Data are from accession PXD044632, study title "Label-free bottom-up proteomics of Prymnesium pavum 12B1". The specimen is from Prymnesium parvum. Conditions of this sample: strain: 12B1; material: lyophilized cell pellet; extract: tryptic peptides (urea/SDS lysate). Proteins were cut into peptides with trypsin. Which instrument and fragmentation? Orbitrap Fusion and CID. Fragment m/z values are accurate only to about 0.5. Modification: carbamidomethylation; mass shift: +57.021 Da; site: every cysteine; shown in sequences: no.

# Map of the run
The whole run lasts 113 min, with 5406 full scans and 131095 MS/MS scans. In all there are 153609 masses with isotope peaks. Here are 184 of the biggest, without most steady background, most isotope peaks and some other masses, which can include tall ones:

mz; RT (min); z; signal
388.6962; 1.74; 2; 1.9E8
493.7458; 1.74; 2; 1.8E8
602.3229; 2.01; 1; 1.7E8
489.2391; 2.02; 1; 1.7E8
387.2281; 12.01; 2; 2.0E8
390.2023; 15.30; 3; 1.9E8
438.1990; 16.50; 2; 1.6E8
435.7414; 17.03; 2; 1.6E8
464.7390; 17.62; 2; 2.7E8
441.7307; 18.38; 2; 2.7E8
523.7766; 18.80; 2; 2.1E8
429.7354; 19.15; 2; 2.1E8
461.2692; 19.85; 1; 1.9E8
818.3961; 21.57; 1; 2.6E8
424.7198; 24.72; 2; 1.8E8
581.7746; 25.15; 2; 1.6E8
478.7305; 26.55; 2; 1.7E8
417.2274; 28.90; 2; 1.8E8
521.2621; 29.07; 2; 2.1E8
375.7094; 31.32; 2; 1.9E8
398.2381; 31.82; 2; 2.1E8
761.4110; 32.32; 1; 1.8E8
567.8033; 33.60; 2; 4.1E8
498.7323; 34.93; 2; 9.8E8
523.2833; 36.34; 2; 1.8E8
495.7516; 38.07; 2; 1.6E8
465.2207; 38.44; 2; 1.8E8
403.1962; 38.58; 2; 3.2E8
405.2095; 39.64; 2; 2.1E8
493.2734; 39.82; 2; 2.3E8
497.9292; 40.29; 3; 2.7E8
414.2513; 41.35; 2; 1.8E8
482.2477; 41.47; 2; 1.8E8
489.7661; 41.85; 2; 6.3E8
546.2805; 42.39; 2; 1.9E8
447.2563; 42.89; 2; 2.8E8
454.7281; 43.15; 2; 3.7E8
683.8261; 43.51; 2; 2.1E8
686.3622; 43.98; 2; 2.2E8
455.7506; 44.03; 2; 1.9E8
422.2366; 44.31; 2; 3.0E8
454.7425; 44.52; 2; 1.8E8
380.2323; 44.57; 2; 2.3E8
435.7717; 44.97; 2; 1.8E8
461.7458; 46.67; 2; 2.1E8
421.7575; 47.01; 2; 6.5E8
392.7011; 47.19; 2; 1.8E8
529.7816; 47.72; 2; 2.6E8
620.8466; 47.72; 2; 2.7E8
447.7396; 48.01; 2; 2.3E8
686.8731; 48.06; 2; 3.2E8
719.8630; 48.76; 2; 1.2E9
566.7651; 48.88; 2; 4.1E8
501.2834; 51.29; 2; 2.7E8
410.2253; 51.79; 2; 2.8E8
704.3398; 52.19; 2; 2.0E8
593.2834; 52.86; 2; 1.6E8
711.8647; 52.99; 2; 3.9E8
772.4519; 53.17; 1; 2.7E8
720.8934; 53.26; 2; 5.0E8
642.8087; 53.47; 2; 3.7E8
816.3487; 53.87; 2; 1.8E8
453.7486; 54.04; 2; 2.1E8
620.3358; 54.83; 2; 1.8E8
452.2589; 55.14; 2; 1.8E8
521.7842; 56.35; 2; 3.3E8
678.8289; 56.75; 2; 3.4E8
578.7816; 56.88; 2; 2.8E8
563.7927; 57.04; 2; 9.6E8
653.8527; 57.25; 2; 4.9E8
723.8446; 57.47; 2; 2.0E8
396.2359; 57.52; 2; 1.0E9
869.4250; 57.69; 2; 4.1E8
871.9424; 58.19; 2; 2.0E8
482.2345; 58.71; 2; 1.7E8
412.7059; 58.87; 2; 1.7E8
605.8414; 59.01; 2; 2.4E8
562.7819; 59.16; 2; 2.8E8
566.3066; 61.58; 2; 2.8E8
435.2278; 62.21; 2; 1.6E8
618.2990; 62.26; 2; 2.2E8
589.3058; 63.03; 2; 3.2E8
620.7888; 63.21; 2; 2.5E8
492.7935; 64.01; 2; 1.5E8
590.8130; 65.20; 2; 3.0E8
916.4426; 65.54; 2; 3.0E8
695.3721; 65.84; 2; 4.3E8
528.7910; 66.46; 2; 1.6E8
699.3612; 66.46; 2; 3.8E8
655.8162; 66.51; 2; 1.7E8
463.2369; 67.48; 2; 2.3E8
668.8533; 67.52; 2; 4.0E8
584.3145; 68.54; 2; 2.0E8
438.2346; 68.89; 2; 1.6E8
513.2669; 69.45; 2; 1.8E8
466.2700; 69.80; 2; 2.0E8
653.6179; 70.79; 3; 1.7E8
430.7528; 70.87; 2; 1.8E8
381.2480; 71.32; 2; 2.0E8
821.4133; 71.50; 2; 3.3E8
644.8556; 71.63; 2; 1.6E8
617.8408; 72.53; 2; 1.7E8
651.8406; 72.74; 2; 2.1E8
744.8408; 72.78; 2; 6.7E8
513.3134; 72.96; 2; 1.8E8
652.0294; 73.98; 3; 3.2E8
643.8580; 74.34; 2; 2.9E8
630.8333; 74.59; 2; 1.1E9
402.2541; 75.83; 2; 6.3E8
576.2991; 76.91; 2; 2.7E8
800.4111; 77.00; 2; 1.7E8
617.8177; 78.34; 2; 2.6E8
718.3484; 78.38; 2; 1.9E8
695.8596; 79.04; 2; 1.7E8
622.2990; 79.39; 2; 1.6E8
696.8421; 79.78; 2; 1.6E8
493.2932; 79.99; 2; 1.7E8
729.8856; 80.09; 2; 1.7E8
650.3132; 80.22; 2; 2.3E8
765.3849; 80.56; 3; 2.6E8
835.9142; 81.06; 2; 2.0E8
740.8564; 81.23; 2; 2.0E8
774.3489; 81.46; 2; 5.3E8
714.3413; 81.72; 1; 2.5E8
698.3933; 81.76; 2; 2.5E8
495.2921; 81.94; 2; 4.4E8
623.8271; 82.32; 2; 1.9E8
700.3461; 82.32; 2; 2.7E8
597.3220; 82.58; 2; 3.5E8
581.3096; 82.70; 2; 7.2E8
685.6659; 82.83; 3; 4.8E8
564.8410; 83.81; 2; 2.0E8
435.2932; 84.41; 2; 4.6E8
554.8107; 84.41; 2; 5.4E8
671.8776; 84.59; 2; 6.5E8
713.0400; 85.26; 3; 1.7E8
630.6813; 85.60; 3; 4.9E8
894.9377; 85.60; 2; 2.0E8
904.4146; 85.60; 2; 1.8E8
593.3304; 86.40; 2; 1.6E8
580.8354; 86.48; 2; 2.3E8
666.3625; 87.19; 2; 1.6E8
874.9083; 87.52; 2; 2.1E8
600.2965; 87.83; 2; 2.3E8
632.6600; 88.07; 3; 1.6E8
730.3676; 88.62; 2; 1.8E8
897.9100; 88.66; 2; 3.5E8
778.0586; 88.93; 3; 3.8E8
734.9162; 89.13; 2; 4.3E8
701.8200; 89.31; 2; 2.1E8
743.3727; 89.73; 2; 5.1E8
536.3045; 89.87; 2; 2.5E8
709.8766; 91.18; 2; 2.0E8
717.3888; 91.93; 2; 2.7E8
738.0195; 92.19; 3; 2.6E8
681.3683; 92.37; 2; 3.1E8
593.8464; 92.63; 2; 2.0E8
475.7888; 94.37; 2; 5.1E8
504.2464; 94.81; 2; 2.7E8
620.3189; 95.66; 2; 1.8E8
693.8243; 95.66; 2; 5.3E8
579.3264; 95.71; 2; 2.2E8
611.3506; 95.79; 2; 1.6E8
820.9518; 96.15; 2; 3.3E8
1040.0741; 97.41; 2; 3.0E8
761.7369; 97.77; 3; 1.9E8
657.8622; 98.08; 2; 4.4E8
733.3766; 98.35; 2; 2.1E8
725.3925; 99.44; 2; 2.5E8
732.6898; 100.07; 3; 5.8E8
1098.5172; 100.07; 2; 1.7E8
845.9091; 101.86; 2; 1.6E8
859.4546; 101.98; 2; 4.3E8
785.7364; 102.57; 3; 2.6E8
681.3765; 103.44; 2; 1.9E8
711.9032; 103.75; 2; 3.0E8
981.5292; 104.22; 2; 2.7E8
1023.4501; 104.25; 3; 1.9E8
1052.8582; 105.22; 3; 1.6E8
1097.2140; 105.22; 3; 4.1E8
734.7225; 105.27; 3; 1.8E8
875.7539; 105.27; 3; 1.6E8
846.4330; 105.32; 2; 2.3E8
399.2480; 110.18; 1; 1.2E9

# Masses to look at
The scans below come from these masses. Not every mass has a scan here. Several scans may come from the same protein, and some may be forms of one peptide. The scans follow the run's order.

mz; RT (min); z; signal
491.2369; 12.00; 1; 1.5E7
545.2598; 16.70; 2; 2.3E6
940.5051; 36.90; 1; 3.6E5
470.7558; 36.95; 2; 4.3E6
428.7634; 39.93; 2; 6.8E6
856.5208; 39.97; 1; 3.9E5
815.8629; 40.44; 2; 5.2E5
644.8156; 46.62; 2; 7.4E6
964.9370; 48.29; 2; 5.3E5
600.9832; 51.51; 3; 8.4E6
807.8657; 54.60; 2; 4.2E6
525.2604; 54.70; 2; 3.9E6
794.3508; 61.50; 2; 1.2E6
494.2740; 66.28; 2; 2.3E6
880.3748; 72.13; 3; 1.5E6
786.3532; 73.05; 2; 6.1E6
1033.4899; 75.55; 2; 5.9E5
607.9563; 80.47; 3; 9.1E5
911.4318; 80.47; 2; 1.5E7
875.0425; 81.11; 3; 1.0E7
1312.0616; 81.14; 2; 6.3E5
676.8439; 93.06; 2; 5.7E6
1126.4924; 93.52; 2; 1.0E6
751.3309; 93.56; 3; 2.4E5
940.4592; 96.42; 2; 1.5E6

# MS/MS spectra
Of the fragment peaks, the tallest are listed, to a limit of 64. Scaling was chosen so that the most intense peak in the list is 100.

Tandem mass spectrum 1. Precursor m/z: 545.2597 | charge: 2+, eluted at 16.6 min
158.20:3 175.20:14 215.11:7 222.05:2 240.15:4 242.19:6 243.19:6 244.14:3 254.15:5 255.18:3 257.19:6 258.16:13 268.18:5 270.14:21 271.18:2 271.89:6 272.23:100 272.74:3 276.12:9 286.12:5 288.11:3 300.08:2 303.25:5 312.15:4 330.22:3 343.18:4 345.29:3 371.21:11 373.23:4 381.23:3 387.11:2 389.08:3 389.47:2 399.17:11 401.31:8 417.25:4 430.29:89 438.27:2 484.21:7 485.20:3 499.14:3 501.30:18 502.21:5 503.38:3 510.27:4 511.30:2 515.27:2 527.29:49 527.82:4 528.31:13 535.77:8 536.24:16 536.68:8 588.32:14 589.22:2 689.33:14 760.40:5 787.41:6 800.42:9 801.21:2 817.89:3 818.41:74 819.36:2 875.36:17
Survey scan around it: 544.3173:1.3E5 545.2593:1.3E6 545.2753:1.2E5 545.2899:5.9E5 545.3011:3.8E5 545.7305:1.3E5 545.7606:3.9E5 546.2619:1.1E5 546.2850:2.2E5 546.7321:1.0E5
Peaks accounted for: y1+ +R (175.20); y2+ +P (272.23); y4+ +ND (501.30); y5+ +S (588.32); y6+ +T (689.33); y7+ +A (760.40); y8+ +D (875.36); y8++ (438.27); b2+ +LT (215.11); b3+ +D (330.22); b4+ +A (401.31); b8+ (818.41); y1-NH3+ (158.20); b3-H2O+ (312.15); b8-H2O+ (800.42); a4+ (373.23); p-H2O++ (536.24); b8+ isotope (819.36)
Possible sequences:
  LTDATSNDPR | 0.99
Source protein: ENTH domain-containing protein (AB1Y20_016550, A0AB34ID40)

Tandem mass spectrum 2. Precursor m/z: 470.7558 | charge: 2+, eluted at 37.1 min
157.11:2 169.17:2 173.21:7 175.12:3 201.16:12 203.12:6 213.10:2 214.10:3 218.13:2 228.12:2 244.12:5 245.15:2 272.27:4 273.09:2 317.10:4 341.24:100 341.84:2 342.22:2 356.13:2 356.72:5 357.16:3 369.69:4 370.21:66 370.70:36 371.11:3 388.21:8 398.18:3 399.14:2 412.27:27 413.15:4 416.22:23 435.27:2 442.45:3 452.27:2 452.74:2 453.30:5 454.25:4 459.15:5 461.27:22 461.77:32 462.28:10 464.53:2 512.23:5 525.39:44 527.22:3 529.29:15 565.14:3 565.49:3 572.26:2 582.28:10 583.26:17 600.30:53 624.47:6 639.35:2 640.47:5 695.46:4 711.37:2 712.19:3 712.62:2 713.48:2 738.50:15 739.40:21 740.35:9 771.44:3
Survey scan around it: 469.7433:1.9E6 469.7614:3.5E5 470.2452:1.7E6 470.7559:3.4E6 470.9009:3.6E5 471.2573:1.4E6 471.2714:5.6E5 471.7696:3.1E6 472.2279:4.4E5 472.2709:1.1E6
Peaks accounted for: y2+ +PK (244.12); y3+ +P (341.24); y4+ +A (412.27); y5+ +L (525.39); y6+ +V (624.47); y7+ +N (738.50); y7++ (370.21); b2+ +SD (203.12); b3+ +N (317.10); b4+ +V (416.22); b5+ +L (529.29); b6+ +A (600.30); b4-H2O+ (398.18); b5-NH3+ (512.23); b6-H2O+ (582.28); b6-NH3+ (583.26); a2+ (175.12); a4+ (388.21); p-H2O++ (461.77); y4+ isotope (413.15)
Possible sequences:
  SDNVLAPPK | 0.99
Source protein: Cytochrome c domain-containing protein (AB1Y20_002227, A0AB34J8C5)

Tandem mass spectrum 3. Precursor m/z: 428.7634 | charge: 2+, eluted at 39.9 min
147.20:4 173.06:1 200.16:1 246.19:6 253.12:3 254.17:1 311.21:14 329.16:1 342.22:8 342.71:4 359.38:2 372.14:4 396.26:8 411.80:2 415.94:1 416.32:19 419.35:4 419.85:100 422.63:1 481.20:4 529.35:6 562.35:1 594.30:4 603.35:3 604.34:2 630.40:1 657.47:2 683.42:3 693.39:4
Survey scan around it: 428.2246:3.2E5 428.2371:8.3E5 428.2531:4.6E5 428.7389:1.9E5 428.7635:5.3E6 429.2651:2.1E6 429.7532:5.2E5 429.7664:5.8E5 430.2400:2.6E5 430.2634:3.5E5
Peaks accounted for: y1+ +K (147.20); y2+ +V (246.19); y3+ +L (359.38); y4+ +G (416.32); y5+ +L (529.35); y6+ +Q (657.47); b2+ +QA (200.16); y3-NH3+ (342.22); b3-NH3+ (311.21); b5-NH3+ (481.20); b6-NH3+ (594.30); b7-NH3+ (693.39); p-H2O++ (419.85)
Possible sequences:
  QAQLGLVK | 0.99
Source protein: Methyltransferase (AB1Y20_017901, A0AB34JLY3)

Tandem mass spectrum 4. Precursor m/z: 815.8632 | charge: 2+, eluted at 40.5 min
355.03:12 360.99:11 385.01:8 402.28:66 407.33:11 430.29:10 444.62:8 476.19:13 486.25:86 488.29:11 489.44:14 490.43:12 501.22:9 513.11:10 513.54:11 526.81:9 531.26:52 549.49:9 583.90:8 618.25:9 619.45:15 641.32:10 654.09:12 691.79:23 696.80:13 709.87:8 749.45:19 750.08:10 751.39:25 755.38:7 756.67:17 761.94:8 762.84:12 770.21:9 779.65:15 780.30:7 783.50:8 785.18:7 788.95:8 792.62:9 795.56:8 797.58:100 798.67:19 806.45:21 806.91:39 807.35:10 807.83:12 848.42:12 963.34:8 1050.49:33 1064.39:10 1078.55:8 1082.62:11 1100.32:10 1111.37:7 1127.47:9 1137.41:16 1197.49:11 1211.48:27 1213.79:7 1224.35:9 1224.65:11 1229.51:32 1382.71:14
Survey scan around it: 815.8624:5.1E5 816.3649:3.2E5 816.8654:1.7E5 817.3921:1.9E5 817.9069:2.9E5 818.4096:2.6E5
Peaks accounted for: y4+ (402.28); y5+ +E (531.26); y8+ +M[+15.9949]GI (848.42); y9+ +D (963.34); y10+ +S (1050.49); y11+ +S (1137.41); y12+ +S (1224.65); y14+ +GT (1382.71); y14++ (691.79); b4+ (407.33); b11+ (1100.32); b12+ +E (1229.51); b5-H2O+ (476.19); b12-H2O+ (1211.48); a8+ (755.38); p-H2O++ (806.91)
Possible sequences:
  FTGTSSSDM[+15.9949]GIEPSAK | 0.99
Source protein: ENTH domain-containing protein (AB1Y20_016550, A0AB34ID40)

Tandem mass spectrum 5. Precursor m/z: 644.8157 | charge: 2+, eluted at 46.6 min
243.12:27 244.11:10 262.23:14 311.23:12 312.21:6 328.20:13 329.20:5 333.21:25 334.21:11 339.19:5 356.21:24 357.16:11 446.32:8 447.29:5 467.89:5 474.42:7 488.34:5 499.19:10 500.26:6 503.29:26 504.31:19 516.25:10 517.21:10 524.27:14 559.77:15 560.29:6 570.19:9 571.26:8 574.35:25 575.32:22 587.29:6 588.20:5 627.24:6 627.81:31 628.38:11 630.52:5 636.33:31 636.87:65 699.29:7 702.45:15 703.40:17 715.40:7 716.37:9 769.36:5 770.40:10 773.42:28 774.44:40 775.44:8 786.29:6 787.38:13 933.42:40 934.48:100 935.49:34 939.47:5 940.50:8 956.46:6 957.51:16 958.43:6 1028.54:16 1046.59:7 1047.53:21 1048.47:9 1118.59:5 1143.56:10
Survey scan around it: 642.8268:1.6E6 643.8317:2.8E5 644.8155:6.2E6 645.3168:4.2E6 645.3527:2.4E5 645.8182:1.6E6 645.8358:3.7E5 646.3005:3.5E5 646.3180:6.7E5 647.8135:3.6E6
Peaks accounted for: y2+ +DK (262.23); y3+ +A (333.21); y4+ +L (446.32); y5+ +G (503.29); y6+ +A (574.35); y7+ +Q (702.45); y8+ +A (773.42); y9+ +C (933.42); y10+ +L (1046.59); y11++ +A (559.77); b3+ +GNA (243.12); b4+ +L (356.21); b5+ +C (516.25); b6+ +A (587.29); b7+ +Q (715.40); b8+ +A (786.29); b10+ +GL (956.46); y10-H2O+ (1028.54); b4-NH3+ (339.19); b5-NH3+ (499.19); b6-NH3+ (570.19); b8-NH3+ (769.36); b10-NH3+ (939.47); a4+ (328.20); a5+ (488.34)
Possible sequences:
  GNALCAQAGLADK | 0.99
Source protein: Methyltransferase (AB1Y20_017901, A0AB34JLY3)

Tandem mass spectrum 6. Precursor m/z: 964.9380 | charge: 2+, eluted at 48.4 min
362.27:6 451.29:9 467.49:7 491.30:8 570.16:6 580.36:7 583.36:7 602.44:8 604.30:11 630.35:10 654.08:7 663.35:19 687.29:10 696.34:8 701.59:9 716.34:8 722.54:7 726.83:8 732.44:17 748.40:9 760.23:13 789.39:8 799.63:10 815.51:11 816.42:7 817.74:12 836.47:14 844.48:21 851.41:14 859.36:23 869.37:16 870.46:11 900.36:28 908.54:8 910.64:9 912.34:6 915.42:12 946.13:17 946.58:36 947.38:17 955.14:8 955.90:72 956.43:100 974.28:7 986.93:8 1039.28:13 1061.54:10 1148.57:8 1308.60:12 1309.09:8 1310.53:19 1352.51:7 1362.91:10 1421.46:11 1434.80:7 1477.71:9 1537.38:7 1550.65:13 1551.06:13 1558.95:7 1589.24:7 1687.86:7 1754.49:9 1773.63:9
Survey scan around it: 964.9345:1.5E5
Peaks accounted for: y5+ (602.44); y7+ +EQ (859.36); y8+ +D (974.28); y9+ +S (1061.54); y10+ +S (1148.57); y11+ +C (1308.60); y12+ +L (1421.46); y13+ +E (1550.65); y14+ +H (1687.86); y14++ (844.48); b3-NH3+ (362.27); b4-NH3+ (491.30); b5-NH3+ (604.30); b7-NH3+ (851.41); b11-NH3+ (1310.53); p-H2O++ (955.90)
Possible sequences:
  QLHELCSSDEQLNAER | 0.99
Source protein: ENTH domain-containing protein (AB1Y20_016550, A0AB34ID40)

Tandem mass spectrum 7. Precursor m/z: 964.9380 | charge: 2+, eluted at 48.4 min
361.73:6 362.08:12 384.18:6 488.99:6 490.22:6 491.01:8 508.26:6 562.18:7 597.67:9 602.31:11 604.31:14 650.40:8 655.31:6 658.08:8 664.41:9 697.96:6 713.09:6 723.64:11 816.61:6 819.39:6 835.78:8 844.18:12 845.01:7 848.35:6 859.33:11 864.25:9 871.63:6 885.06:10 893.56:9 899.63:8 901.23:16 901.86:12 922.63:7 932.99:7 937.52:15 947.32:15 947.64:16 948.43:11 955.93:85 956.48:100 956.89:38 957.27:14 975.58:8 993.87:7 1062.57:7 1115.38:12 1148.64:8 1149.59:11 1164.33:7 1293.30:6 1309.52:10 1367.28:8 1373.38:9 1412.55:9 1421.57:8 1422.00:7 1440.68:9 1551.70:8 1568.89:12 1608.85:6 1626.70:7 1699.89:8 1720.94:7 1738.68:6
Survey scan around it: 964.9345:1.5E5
Same precursor as scan 6 and at about the same time. Shared peaks include scan 6's y5+, y7+, y10+ and y12+.
Peaks accounted for: y4+ (488.99); y5+ +L (602.31); y7+ +EQ (859.33); y10+ +SSD (1148.64); y12+ +LC (1421.57); y15++ +LHE (901.23); b4+ (508.26); b11++ (664.41); b12+ +L (1440.68); b3-NH3+ (362.08); b5-NH3+ (604.31); b8-H2O+ (937.52); b11-H2O+ (1309.52); b14-NH3+ (1608.85); a12+ (1412.55); p-H2O++ (955.93)
Possible sequences:
  QLHELCSSDEQLNAER | 0.99
Source protein: ENTH domain-containing protein (AB1Y20_016550, A0AB34ID40)

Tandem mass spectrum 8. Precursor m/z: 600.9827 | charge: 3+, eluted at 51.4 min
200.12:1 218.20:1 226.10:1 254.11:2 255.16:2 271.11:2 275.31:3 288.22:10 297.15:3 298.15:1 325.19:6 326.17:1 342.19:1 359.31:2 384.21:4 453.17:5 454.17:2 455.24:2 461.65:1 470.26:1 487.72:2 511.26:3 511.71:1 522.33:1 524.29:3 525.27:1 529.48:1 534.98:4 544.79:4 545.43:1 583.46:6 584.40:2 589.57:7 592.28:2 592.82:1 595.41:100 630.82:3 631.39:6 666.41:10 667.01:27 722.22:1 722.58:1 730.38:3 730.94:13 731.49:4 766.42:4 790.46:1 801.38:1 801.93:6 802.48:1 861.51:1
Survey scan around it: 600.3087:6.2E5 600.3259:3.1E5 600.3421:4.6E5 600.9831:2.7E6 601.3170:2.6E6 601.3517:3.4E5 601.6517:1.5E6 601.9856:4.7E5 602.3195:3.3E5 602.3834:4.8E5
Peaks accounted for: y2+ +KK (275.31); y10++ (544.79); y12++ +AT (630.82); y13++ +A (666.41); y14++ +Q (730.38); b3-NH3+ (254.11); b4-NH3+ (325.19); b5-NH3+ (453.17); b6-NH3+ (524.29); b5-NH3+ isotope (454.17); b6-NH3+ isotope (525.27)
Possible sequences:
  QAAAQAATQVAGTELDKK | 0.99
Source protein: ENTH domain-containing protein (AB1Y20_016550, A0AB34ID40)

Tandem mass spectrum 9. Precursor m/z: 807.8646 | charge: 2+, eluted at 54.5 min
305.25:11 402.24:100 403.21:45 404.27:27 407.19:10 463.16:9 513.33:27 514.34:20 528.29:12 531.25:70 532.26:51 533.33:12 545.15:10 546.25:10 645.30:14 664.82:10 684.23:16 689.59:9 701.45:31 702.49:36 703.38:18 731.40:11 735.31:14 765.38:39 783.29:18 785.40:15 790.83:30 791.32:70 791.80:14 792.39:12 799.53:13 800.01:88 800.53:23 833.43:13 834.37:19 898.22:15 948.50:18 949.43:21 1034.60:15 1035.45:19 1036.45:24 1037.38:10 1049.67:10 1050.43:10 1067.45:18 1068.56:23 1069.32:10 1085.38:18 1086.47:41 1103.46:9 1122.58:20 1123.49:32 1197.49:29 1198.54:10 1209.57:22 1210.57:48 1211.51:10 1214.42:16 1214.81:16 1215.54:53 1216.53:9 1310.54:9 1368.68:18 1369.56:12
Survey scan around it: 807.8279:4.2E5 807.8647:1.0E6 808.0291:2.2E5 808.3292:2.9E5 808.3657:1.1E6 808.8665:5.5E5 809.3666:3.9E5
Compared with scan 4, this peptide measures about 16.00 Da lighter. Recurring here: scan 4's b4+, y4+ and y5+. Shifted by that mass: scan 4's y10+ to 1034.60.
Peaks accounted for: y3+ +SAK (305.25); y4+ +P (402.24); y5+ +E (531.25); y7+ +GI (701.45); y10+ +SDM (1034.60); b4+ (407.19); b8+ (783.29); b13+ (1310.54); y5-H2O+ (513.33); y11-H2O+ (1103.46); b8-H2O+ (765.38)
Possible sequences:
  FTGTSSSDMGIEPSAK | 0.99
Source protein: ENTH domain-containing protein (AB1Y20_016550, A0AB34ID40)

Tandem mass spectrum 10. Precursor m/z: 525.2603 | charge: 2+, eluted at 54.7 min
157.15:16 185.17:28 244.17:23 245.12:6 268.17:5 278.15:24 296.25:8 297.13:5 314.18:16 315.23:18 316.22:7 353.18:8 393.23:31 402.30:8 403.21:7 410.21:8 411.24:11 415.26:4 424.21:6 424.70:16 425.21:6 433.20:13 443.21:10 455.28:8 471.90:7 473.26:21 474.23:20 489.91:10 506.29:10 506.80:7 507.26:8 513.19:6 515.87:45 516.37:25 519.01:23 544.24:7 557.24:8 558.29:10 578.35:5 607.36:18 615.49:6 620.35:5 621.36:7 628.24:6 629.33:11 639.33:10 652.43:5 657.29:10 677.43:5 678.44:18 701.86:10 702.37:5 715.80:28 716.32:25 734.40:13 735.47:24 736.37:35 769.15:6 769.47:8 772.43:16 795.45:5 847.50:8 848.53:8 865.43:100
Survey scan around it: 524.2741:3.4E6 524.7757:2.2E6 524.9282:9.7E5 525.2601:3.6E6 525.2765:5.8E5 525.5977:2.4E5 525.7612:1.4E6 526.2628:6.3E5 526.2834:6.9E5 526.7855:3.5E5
Peaks accounted for: y2+ +MK (278.15); y3+ +D (393.23); y4+ +I (506.29); y5+ +T (607.36); y6+ +E (736.37); y7+ +E (865.43); y7++ (433.20); y8++ +L (489.91); b2+ +AL (185.17); b3+ +E (314.18); b4+ +E (443.21); b5+ +T (544.24); b6+ +I (657.29); b7+ +D (772.43); y7-H2O+ (847.50); b3-H2O+ (296.25); b4-H2O+ (425.21); b6-H2O+ (639.33); a2+ (157.15); a4+ (415.26); p-H2O++ (515.87)
Possible sequences:
  ALEETIDMK | 0.99
Source protein: ENTH domain-containing protein (AB1Y20_016550, A0AB34ID40)

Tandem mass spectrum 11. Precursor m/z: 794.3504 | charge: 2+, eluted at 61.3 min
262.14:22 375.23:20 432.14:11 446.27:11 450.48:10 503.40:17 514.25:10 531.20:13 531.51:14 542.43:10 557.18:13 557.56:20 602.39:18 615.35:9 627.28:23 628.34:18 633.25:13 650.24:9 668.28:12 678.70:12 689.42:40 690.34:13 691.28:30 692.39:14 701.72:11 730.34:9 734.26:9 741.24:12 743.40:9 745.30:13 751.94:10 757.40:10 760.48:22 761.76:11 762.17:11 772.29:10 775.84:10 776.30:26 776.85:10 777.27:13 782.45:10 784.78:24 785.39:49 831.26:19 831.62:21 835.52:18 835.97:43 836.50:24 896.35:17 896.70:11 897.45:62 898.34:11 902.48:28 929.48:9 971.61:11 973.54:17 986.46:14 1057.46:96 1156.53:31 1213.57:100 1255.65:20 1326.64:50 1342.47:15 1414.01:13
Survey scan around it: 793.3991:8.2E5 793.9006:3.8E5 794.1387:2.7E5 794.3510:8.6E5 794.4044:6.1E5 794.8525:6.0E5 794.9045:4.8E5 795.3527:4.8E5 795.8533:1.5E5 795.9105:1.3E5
Peaks accounted for: y5+ (633.25); y6+ +T (734.26); y7+ +Y (897.45); y8+ +C (1057.46); y9+ +V (1156.53); y10+ +G (1213.57); y11+ +I (1326.64); b2+ +NM[+15.9949] (262.14); b4+ +IG (432.14); b5+ +V (531.20); b6+ +C (691.28); b11+ (1342.47); y5-H2O+ (615.35); b5-NH3+ (514.25); b3+ or y3+ (375.23); p-H2O++ (785.39); b6+ isotope (692.39); y7+ isotope (898.34)
Possible sequences:
  NM[+15.9949]IGVCYTEEEVK | 0.99
Source protein: Cytochrome c domain-containing protein (AB1Y20_002227, A0AB34J8C5)

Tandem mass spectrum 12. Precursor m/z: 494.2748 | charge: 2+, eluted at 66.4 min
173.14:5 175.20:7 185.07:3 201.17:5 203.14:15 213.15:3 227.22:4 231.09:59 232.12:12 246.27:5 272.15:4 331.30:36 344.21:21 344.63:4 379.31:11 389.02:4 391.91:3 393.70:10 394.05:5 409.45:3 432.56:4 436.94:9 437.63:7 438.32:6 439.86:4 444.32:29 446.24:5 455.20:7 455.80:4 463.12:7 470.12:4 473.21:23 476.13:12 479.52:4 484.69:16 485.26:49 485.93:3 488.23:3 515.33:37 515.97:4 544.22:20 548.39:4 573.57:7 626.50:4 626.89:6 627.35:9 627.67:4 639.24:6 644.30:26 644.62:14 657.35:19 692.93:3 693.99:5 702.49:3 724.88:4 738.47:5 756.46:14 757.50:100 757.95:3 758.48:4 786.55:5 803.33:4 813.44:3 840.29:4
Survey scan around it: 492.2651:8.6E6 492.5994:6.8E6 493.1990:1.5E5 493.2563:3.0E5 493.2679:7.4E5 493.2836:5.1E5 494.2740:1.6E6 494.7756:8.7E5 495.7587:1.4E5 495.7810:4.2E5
Peaks accounted for: y1+ +R (175.20); y2+ +G (232.12); y3+ +V (331.30); y4+ +I (444.32); y5+ +A (515.33); y6+ +E (644.30); y7+ +L (757.50); y7++ (379.31); b2+ +TE (231.09); b3+ +L (344.21); b4+ +E (473.21); b5+ +A (544.22); b6+ +I (657.35); b7+ +V (756.46); b8+ +G (813.44); y6-NH3+ (627.35); b2-H2O+ (213.15); b4-H2O+ (455.20); b7-H2O+ (738.47); a2+ (203.14); p-H2O++ (485.26)
Possible sequences:
  TELEAIVGR | 0.99
Source protein: Glutaredoxin domain-containing protein (AB1Y20_003532, A0AB34J447)

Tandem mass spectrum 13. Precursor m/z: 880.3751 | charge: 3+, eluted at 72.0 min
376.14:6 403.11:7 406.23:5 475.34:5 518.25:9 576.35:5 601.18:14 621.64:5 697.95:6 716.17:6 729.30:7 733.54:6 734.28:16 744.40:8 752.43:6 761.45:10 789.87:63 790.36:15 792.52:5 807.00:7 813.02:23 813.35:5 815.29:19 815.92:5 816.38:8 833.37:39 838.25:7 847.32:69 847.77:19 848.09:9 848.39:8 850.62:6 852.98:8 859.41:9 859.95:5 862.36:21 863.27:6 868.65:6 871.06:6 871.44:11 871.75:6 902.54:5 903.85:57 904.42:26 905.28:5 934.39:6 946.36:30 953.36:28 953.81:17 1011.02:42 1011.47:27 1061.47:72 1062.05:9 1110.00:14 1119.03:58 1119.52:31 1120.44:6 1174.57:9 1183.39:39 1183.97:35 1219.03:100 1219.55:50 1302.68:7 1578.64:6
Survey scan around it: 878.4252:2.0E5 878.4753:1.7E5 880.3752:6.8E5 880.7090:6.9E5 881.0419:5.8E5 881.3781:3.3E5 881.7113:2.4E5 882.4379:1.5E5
Peaks accounted for: y6+ (733.54); y13++ (761.45); y14+ +G (1578.64); y14++ (789.87); y15++ +D (847.32); y16++ +I (903.85); y17++ +V (953.36); y18++ +D (1011.02); y20++ +DT (1119.03); y21++ +E (1183.39); y22+++ +A (813.35); b4+ (403.11); b5+ +D (518.25); b7+ +TD (734.28); b8+ +V (833.37); b9+ +I (946.36); b16++ (815.92); y7-H2O+ (862.36); y13-H2O++ (752.43); y20-H2O++ (1110.00); y21-H2O++ (1174.57); b6-H2O+ (601.18); b8-H2O+ (815.29); b17-H2O++ (871.44); b10+ or y19++ (1061.47); y7-H2O+ isotope (863.27)
Possible sequences:
  AMAEDTDVIDGPNDEGEM[+15.9949]FERPGK | 0.90
Source protein: Cytochrome c domain-containing protein (AB1Y20_002227, A0AB34J8C5)

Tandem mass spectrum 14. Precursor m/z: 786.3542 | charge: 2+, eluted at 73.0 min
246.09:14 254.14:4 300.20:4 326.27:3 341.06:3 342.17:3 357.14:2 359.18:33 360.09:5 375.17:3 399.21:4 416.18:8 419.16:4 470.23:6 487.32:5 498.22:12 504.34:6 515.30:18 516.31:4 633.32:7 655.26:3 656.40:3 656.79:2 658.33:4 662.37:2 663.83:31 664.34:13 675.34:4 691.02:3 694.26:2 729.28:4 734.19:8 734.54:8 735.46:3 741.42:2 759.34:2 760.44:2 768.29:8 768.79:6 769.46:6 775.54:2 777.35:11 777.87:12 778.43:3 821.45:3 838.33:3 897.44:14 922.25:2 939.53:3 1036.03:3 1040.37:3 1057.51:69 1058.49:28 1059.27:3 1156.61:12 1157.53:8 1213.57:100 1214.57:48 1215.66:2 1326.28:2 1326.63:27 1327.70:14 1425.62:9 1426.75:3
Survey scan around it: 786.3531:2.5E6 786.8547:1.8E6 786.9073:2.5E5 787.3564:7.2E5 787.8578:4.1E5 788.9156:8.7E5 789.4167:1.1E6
Relative to scan 11, this peptide measures about 15.99 Da lighter. The peaks in common include scan 11's y5+, y6+, y7+, y8+, y9+, y10+ and y11+. Shifted by that mass: scan 11's b2+ to 246.09, b4+ to 416.18, b5+ to 515.30, b6+ to 675.34.
Peaks accounted for: y3+ +EVK (375.17); y4+ +E (504.34); y5+ +E (633.32); y6+ +T (734.54); y7+ +Y (897.44); y8+ +C (1057.51); y9+ +V (1156.61); y10+ +G (1213.57); y11+ +I (1326.63); y11++ (663.83); b2+ +NM (246.09); b3+ +I (359.18); b4+ +G (416.18); b5+ +V (515.30); b6+ +C (675.34); b7+ +Y (838.33); b8+ +T (939.53); b12+ (1425.62); y3-H2O+ (357.14); b3-NH3+ (342.17); b4-NH3+ (399.21); b5-NH3+ (498.22); b6-NH3+ (658.33); b7-NH3+ (821.45); p-H2O++ (777.35); b3+ isotope (360.09); b5+ isotope (516.31); y6+ isotope (735.46); y8+ isotope (1058.49); y9+ isotope (1157.53); y10+ isotope (1214.57); y11+ isotope (1327.70); b12+ isotope (1426.75)
Possible sequences:
  NMIGVCYTEEEVK | 0.99
Source protein: Cytochrome c domain-containing protein (AB1Y20_002227, A0AB34J8C5)

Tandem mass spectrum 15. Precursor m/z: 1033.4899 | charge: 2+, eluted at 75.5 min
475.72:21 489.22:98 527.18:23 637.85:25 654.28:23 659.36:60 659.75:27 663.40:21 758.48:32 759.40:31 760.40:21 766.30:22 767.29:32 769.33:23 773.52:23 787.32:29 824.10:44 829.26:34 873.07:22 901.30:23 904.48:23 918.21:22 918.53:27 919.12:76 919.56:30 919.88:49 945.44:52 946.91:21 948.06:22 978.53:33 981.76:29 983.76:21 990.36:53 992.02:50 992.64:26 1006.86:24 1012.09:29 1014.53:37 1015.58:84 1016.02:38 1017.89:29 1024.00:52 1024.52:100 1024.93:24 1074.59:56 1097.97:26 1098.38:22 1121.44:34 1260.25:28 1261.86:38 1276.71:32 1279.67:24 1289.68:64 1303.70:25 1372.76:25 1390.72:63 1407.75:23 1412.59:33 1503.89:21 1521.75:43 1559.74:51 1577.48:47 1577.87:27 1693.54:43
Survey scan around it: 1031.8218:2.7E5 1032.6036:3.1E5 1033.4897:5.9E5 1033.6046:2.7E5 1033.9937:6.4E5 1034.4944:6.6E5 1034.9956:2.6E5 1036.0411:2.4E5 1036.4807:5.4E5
Peaks accounted for: y4+ (489.22); y6+ +GI (659.36); y7+ +Q (787.32); y9+ +GT (945.44); y10+ +E (1074.59); y12+ +SQ (1289.68); y13+ +T (1390.72); y14+ +M (1521.75); y16+ +TA (1693.54); b9+ (992.64); b10+ +E (1121.44); b12+ +GT (1279.67); b13+ +Q (1407.75); b15+ +GI (1577.87); y7-H2O+ (769.33); b5-H2O+ (527.18); b15-H2O+ (1559.74); p-H2O++ (1024.52)
Possible sequences:
  QMLTAMTSQEGTQGIEVNK | 0.99
Source protein: Methyltransferase (AB1Y20_017901, A0AB34JLY3)

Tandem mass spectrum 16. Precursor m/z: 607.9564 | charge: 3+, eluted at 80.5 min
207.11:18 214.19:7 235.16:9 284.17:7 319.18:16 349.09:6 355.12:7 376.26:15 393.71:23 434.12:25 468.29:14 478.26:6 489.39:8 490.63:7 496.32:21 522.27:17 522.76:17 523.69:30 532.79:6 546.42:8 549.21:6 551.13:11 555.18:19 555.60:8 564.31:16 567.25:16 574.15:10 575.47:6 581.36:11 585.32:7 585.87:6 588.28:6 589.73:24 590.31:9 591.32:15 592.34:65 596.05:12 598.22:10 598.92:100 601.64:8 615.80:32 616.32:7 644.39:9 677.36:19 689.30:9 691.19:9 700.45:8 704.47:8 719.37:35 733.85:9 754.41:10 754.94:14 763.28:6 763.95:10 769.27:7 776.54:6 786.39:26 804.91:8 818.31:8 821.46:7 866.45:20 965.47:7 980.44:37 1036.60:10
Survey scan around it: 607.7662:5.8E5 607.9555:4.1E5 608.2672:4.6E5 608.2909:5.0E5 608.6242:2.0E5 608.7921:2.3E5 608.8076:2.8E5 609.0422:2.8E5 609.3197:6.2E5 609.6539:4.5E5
Peaks accounted for: y5+ (575.47); y7+ +PN (786.39); y7++ (393.71); y9++ +PY (523.69); y11++ +PS (615.80); b5+ (592.34); b7+ +PS (776.54); b9+ +PY (1036.60); y7-NH3+ (769.27); a5+ (564.31); y10++ or b10++ (567.25); y6+ or b6+ (689.30)
Possible sequences:
  LSDYLPSPYPNEEAAR | 0.90
Source protein: Cytochrome c domain-containing protein (AB1Y20_002227, A0AB34J8C5)

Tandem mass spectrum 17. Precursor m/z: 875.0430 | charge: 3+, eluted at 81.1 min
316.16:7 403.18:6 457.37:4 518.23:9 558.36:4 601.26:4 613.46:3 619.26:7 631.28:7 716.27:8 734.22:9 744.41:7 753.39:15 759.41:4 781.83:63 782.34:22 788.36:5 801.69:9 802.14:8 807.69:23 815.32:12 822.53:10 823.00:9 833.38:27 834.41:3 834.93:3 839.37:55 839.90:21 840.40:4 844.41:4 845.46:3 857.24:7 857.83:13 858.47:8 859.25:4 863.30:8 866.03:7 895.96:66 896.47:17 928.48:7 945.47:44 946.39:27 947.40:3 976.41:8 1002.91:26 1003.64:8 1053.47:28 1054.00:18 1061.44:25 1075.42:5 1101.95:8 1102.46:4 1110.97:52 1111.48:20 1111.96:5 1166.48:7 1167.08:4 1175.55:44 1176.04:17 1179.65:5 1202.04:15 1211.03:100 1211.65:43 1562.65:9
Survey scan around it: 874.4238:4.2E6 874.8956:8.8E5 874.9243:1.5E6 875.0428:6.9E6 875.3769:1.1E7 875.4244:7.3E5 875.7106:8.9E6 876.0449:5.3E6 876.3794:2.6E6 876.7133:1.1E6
Against scan 13, the neutral mass is about 16.00 Da lighter. The peaks in common include scan 13's b4+, b5+, b7+ and b8+. Shifted by that mass, divided by the ion's charge: that scan's y13++ to 753.39, y14+ to 1562.65, y14++ to 781.83, y15++ to 839.37, y16++ to 895.96.
Peaks accounted for: y4+ (457.37); y10+ (1179.65); y13++ +PND (753.39); y14+ +G (1562.65); y14++ (781.83); y15++ +D (839.37); y16++ +I (895.96); y17++ +V (945.47); y18++ +D (1002.91); y19++ +T (1053.47); y20++ +D (1110.97); y21++ +E (1175.55); b4+ (403.18); b5+ +D (518.23); b6+ +T (619.26); b7+ +D (734.22); b8+ +V (833.38); b10+ +ID (1061.44); y8-NH3+ (976.41); y13-H2O++ (744.41); y20-H2O++ (1101.95); y21-H2O++ (1166.48); b6-H2O+ (601.26); b8-H2O+ (815.32); b9-H2O+ (928.48); b8+ isotope (834.41)
Possible sequences:
  AMAEDTDVIDGPNDEGEMFERPGK | 0.99
Source protein: Cytochrome c domain-containing protein (AB1Y20_002227, A0AB34J8C5)

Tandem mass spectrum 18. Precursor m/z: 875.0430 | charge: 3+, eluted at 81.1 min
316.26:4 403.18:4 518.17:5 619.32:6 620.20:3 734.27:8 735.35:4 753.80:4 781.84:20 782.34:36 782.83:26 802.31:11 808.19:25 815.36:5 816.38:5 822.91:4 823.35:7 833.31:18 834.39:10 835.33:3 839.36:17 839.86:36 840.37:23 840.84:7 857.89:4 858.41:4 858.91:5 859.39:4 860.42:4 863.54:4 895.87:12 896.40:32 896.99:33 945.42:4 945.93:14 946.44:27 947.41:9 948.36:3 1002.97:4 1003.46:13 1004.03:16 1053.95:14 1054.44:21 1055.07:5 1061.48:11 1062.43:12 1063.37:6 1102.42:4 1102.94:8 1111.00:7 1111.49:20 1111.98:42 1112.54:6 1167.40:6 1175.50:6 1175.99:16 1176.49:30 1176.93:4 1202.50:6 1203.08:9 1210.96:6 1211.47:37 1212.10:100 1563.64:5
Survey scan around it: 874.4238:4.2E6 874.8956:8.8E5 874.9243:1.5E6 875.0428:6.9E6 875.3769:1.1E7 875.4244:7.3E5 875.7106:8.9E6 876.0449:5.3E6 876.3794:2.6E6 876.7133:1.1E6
The same precursor as scan 17 and at about the same time. Recurring here: that scan's b8+, b10+, y15++, y16++, y17++, y18++, y19++ and y21++.
Peaks accounted for: y14++ (782.34); y15++ +D (839.86); y16++ +I (896.40); y17++ +V (945.42); y18++ +D (1002.97); y19++ +T (1053.95); y20++ +D (1111.49); y21++ +E (1175.99); y22++ +A (1211.47); b4+ (403.18); b5+ +D (518.17); b6+ +T (619.32); b7+ +D (734.27); b8+ +V (833.31); b9+ +I (946.44); b10+ +D (1061.48); b8-H2O+ (815.36); b7+ isotope (735.35); b8+ isotope (834.39); b9+ isotope (947.41)
Possible sequences:
  AMAEDTDVIDGPNDEGEMFERPGK | 0.90
Source protein: Cytochrome c domain-containing protein (AB1Y20_002227, A0AB34J8C5)

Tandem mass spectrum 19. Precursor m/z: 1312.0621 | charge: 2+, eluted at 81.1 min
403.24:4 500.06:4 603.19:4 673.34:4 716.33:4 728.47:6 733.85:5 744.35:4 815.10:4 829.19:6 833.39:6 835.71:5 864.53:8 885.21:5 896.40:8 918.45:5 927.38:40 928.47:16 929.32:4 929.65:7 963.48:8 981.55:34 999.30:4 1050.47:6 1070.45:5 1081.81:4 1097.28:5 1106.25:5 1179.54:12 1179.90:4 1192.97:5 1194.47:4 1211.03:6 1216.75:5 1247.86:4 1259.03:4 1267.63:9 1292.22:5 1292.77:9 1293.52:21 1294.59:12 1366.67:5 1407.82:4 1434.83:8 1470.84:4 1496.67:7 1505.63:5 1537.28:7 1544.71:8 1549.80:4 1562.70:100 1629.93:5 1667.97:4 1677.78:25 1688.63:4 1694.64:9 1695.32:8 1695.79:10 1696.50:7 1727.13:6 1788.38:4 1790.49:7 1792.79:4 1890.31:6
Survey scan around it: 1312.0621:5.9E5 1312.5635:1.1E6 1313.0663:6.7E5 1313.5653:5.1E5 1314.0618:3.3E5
The same neutral mass as scan 17, in a different charge state and at about the same time. Recurring here: that scan's b4+, b8+, y10+ and y14+.
Peaks accounted for: y7+ (864.53); y9+ +GE (1050.47); y10+ +E (1179.54); y13+ +PND (1505.63); y14+ +G (1562.70); y15+ +D (1677.78); b4+ (403.24); b8+ (833.39); y14-H2O+ (1544.71); y23-H2O++ (1267.63); b5-H2O+ (500.06); a9+ (918.45)
Possible sequences:
  AMAEDTDVIDGPNDEGEMFERPGK | 0.99
Source protein: Cytochrome c domain-containing protein (AB1Y20_002227, A0AB34J8C5)

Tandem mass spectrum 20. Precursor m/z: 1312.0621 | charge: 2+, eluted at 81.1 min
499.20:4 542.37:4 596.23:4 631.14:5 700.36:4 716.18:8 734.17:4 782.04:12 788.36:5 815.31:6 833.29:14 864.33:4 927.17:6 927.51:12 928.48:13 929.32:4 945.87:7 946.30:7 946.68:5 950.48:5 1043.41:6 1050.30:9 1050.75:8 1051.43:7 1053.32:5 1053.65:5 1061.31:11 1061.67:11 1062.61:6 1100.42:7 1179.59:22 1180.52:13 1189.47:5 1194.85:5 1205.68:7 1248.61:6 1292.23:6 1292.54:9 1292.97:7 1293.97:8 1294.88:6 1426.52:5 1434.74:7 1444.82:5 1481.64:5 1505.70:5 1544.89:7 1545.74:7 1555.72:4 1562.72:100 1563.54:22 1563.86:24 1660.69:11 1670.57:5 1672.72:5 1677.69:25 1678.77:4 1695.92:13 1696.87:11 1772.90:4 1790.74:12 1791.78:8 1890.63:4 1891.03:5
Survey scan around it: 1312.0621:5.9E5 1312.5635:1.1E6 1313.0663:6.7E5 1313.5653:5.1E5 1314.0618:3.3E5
Same precursor as scan 19 and at about the same time. Recurring here: scan 19's b8+, y7+, y9+, y10+, y13+, y14+ and y15+.
Peaks accounted for: y7+ (864.33); y9+ +GE (1050.30); y10+ +E (1179.59); y13+ +PND (1505.70); y14+ +G (1562.72); y14++ (782.04); y15+ +D (1677.69); y16+ +I (1790.74); y19++ +TDV (1053.65); b7+ (734.17); b8+ +V (833.29); b9+ +I (946.30); b10+ +D (1061.31); b18+ (1890.63); y15-NH3+ (1660.69); y16-H2O+ (1772.90); b7-H2O+ (716.18); b8-H2O+ (815.31); b9-H2O+ (928.48); b10-H2O+ (1043.41); b11-H2O+ (1100.42); b14-H2O+ (1426.52); b15-H2O+ (1555.72); b9-H2O+ isotope (929.32); y10+ isotope (1180.52); y14+ isotope (1563.54); y15+ isotope (1678.77); y16+ isotope (1791.78)
Possible sequences:
  AMAEDTDVIDGPNDEGEMFERPGK | 0.90
Source protein: Cytochrome c domain-containing protein (AB1Y20_002227, A0AB34J8C5)

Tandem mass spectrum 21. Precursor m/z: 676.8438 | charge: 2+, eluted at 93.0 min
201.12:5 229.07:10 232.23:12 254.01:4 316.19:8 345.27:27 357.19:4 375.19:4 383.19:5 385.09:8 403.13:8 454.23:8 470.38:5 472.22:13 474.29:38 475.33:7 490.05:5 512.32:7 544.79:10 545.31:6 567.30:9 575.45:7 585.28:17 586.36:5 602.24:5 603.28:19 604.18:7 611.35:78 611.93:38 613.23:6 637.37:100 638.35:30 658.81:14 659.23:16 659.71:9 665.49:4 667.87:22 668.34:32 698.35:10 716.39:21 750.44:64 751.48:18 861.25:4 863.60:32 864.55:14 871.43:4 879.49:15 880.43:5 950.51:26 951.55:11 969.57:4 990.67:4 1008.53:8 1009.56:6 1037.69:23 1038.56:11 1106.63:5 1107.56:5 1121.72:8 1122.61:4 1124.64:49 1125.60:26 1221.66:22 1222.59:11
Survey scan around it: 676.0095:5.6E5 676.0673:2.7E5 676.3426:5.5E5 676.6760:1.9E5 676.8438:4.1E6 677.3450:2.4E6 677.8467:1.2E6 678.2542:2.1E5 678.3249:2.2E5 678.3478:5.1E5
Peaks accounted for: y2+ +GR (232.23); y3+ +L (345.27); y4+ +E (474.29); y5+ +Y (637.37); y6+ +L (750.44); y7+ +L (863.60); y8+ +S (950.51); y9+ +S (1037.69); y10+ +S (1124.64); y11+ +P (1221.66); y11++ (611.35); b2+ +MP (229.07); b3+ +S (316.19); b4+ +S (403.13); b6+ +SL (603.28); b7+ +L (716.39); b8+ +Y (879.49); b9+ +E (1008.53); b10+ +L (1121.72); y10-H2O+ (1106.63); b4-H2O+ (385.09); b5-H2O+ (472.22); b6-H2O+ (585.28); b7-H2O+ (698.35); a2+ (201.12); a4+ (375.19); p-H2O++ (668.34); y4+ isotope (475.33); b6-H2O+ isotope (586.36); b6+ isotope (604.18); y5+ isotope (638.35); y6+ isotope (751.48); y7+ isotope (864.55); b8+ isotope (880.43); y8+ isotope (951.55); b9+ isotope (1009.56); y9+ isotope (1038.56); b10+ isotope (1122.61); y10+ isotope (1125.60); y11+ isotope (1222.59)
Possible sequences:
  MPSSSLLYELGR | 0.99
Source protein: ENTH domain-containing protein (AB1Y20_016550, A0AB34ID40)

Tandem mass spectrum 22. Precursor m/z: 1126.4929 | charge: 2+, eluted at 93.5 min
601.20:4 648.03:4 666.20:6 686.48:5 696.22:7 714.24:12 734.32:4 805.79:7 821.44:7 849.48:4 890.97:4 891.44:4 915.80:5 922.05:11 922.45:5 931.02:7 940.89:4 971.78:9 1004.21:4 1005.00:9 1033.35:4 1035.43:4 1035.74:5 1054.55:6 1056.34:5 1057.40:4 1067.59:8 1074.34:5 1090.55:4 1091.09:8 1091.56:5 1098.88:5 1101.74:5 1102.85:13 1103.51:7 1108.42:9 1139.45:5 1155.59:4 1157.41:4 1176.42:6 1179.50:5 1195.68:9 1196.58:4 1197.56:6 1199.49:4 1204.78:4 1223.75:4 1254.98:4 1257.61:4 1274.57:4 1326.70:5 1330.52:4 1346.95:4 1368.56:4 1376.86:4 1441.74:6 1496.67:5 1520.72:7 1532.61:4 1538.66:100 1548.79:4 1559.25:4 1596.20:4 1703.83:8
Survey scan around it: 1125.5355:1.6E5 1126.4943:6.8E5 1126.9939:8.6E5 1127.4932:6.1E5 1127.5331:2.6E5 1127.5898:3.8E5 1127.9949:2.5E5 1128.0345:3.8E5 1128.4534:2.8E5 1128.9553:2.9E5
Peaks accounted for: y7+ (734.32); y8+ +S (821.44); y9+ +T (922.45); y10+ +L (1035.43); y11+ +C (1195.68); y12+ +M (1326.70); y13+ +D (1441.74); y14+ +P (1538.66); b6+ (601.20); b7+ +L (714.24); b12+ (1330.52); y14-H2O+ (1520.72); b7-H2O+ (696.22); b11-H2O+ (1199.49); a7+ (686.48); y11+ isotope (1196.58)
Possible sequences:
  IEEGDGLPDMCLTSVCDAAAK | 0.99
Source protein: Methyltransferase (AB1Y20_017901, A0AB34JLY3)

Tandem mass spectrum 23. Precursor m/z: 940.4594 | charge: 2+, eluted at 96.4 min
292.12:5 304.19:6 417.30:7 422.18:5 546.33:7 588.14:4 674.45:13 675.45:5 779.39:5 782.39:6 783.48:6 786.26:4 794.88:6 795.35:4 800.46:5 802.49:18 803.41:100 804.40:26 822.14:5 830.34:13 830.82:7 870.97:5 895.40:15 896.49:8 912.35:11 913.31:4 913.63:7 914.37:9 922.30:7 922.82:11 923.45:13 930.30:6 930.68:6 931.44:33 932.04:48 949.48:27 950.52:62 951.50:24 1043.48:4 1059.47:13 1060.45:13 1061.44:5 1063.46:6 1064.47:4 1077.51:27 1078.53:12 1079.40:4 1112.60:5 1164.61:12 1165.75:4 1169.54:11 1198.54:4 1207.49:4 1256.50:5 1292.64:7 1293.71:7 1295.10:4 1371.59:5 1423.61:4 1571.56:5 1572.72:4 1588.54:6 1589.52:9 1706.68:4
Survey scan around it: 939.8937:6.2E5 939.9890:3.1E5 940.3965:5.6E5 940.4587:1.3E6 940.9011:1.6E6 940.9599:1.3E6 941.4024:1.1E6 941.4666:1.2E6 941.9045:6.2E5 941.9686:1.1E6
Peaks accounted for: y7+ (803.41); y8+ +F (950.52); y9+ +L (1063.46); y10+ +T (1164.61); y11+ +Q (1292.64); y12+ +M (1423.61); b5+ (588.14); b8+ +QTL (930.30); b9+ +F (1077.51); y7-NH3+ (786.26); b7-NH3+ (800.46); b8-H2O+ (912.35); b8-NH3+ (913.63); b9-H2O+ (1059.47); b9-NH3+ (1060.45); p-H2O++ (931.44); y7+ isotope (804.40); b8-H2O+ isotope (913.31); y8+ isotope (951.50); b9-NH3+ isotope (1061.44); y9+ isotope (1064.47); b9+ isotope (1078.53); y10+ isotope (1165.75); y11+ isotope (1293.71)
Possible sequences:
  QLQSMQTLFPSSELDR | 0.90
Source protein: ENTH domain-containing protein (AB1Y20_016550, A0AB34ID40)

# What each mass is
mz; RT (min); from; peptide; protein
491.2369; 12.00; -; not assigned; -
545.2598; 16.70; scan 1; LTDATSNDPR; ENTH domain-containing protein (A0AB34ID40)
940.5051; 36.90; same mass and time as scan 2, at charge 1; SDNVLAPPK; Cytochrome c domain-containing protein (A0AB34J8C5)
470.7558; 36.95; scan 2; SDNVLAPPK; Cytochrome c domain-containing protein (A0AB34J8C5)
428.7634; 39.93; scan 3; QAQLGLVK; Methyltransferase (A0AB34JLY3)
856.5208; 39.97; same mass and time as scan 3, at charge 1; QAQLGLVK; Methyltransferase (A0AB34JLY3)
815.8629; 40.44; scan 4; FTGTSSSDM[+15.9949]GIEPSAK; ENTH domain-containing protein (A0AB34ID40)
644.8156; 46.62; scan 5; GNALCAQAGLADK; Methyltransferase (A0AB34JLY3)
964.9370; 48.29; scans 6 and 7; QLHELCSSDEQLNAER; ENTH domain-containing protein (A0AB34ID40)
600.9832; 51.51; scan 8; QAAAQAATQVAGTELDKK; ENTH domain-containing protein (A0AB34ID40)
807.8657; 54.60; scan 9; FTGTSSSDMGIEPSAK; ENTH domain-containing protein (A0AB34ID40)
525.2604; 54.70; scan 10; ALEETIDMK; ENTH domain-containing protein (A0AB34ID40)
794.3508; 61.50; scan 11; NM[+15.9949]IGVCYTEEEVK; Cytochrome c domain-containing protein (A0AB34J8C5)
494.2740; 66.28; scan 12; TELEAIVGR; Glutaredoxin domain-containing protein (A0AB34J447)
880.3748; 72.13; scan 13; AMAEDTDVIDGPNDEGEM[+15.9949]FERPGK; Cytochrome c domain-containing protein (A0AB34J8C5)
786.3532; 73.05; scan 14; NMIGVCYTEEEVK; Cytochrome c domain-containing protein (A0AB34J8C5)
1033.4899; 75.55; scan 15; QMLTAMTSQEGTQGIEVNK; Methyltransferase (A0AB34JLY3)
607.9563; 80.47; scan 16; LSDYLPSPYPNEEAAR; Cytochrome c domain-containing protein (A0AB34J8C5)
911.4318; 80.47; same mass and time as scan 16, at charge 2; LSDYLPSPYPNEEAAR; Cytochrome c domain-containing protein (A0AB34J8C5)
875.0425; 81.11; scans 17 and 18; AMAEDTDVIDGPNDEGEMFERPGK; Cytochrome c domain-containing protein (A0AB34J8C5)
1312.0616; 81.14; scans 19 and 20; AMAEDTDVIDGPNDEGEMFERPGK; Cytochrome c domain-containing protein (A0AB34J8C5)
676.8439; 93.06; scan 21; MPSSSLLYELGR; ENTH domain-containing protein (A0AB34ID40)
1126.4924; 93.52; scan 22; IEEGDGLPDMCLTSVCDAAAK; Methyltransferase (A0AB34JLY3)
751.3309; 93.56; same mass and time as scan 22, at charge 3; IEEGDGLPDMCLTSVCDAAAK; Methyltransferase (A0AB34JLY3)
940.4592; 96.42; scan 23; QLQSMQTLFPSSELDR; ENTH domain-containing protein (A0AB34ID40)

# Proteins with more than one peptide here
- Scans 1, 4, 6, 7, 8, 9, 10, 21 and 23: 7 peptides of ENTH domain-containing protein (AB1Y20_016550, A0AB34ID40). These scans cover residues 17-34, 140-155, 165-180, 234-249, 251-272 and 319-327 of its 798 residues.
- Scans 2, 11, 13, 14, 16, 17, 18, 19 and 20: 4 peptides of Cytochrome c domain-containing protein (AB1Y20_002227, A0AB34J8C5). These scans cover residues 46-54 and 95-147 of its 283 residues.
- Scans 3, 5, 15 and 22: 4 peptides of Methyltransferase (AB1Y20_017901, A0AB34JLY3). These scans cover residues 14-32, 147-159, 234-254 and 327-334 of its 356 residues.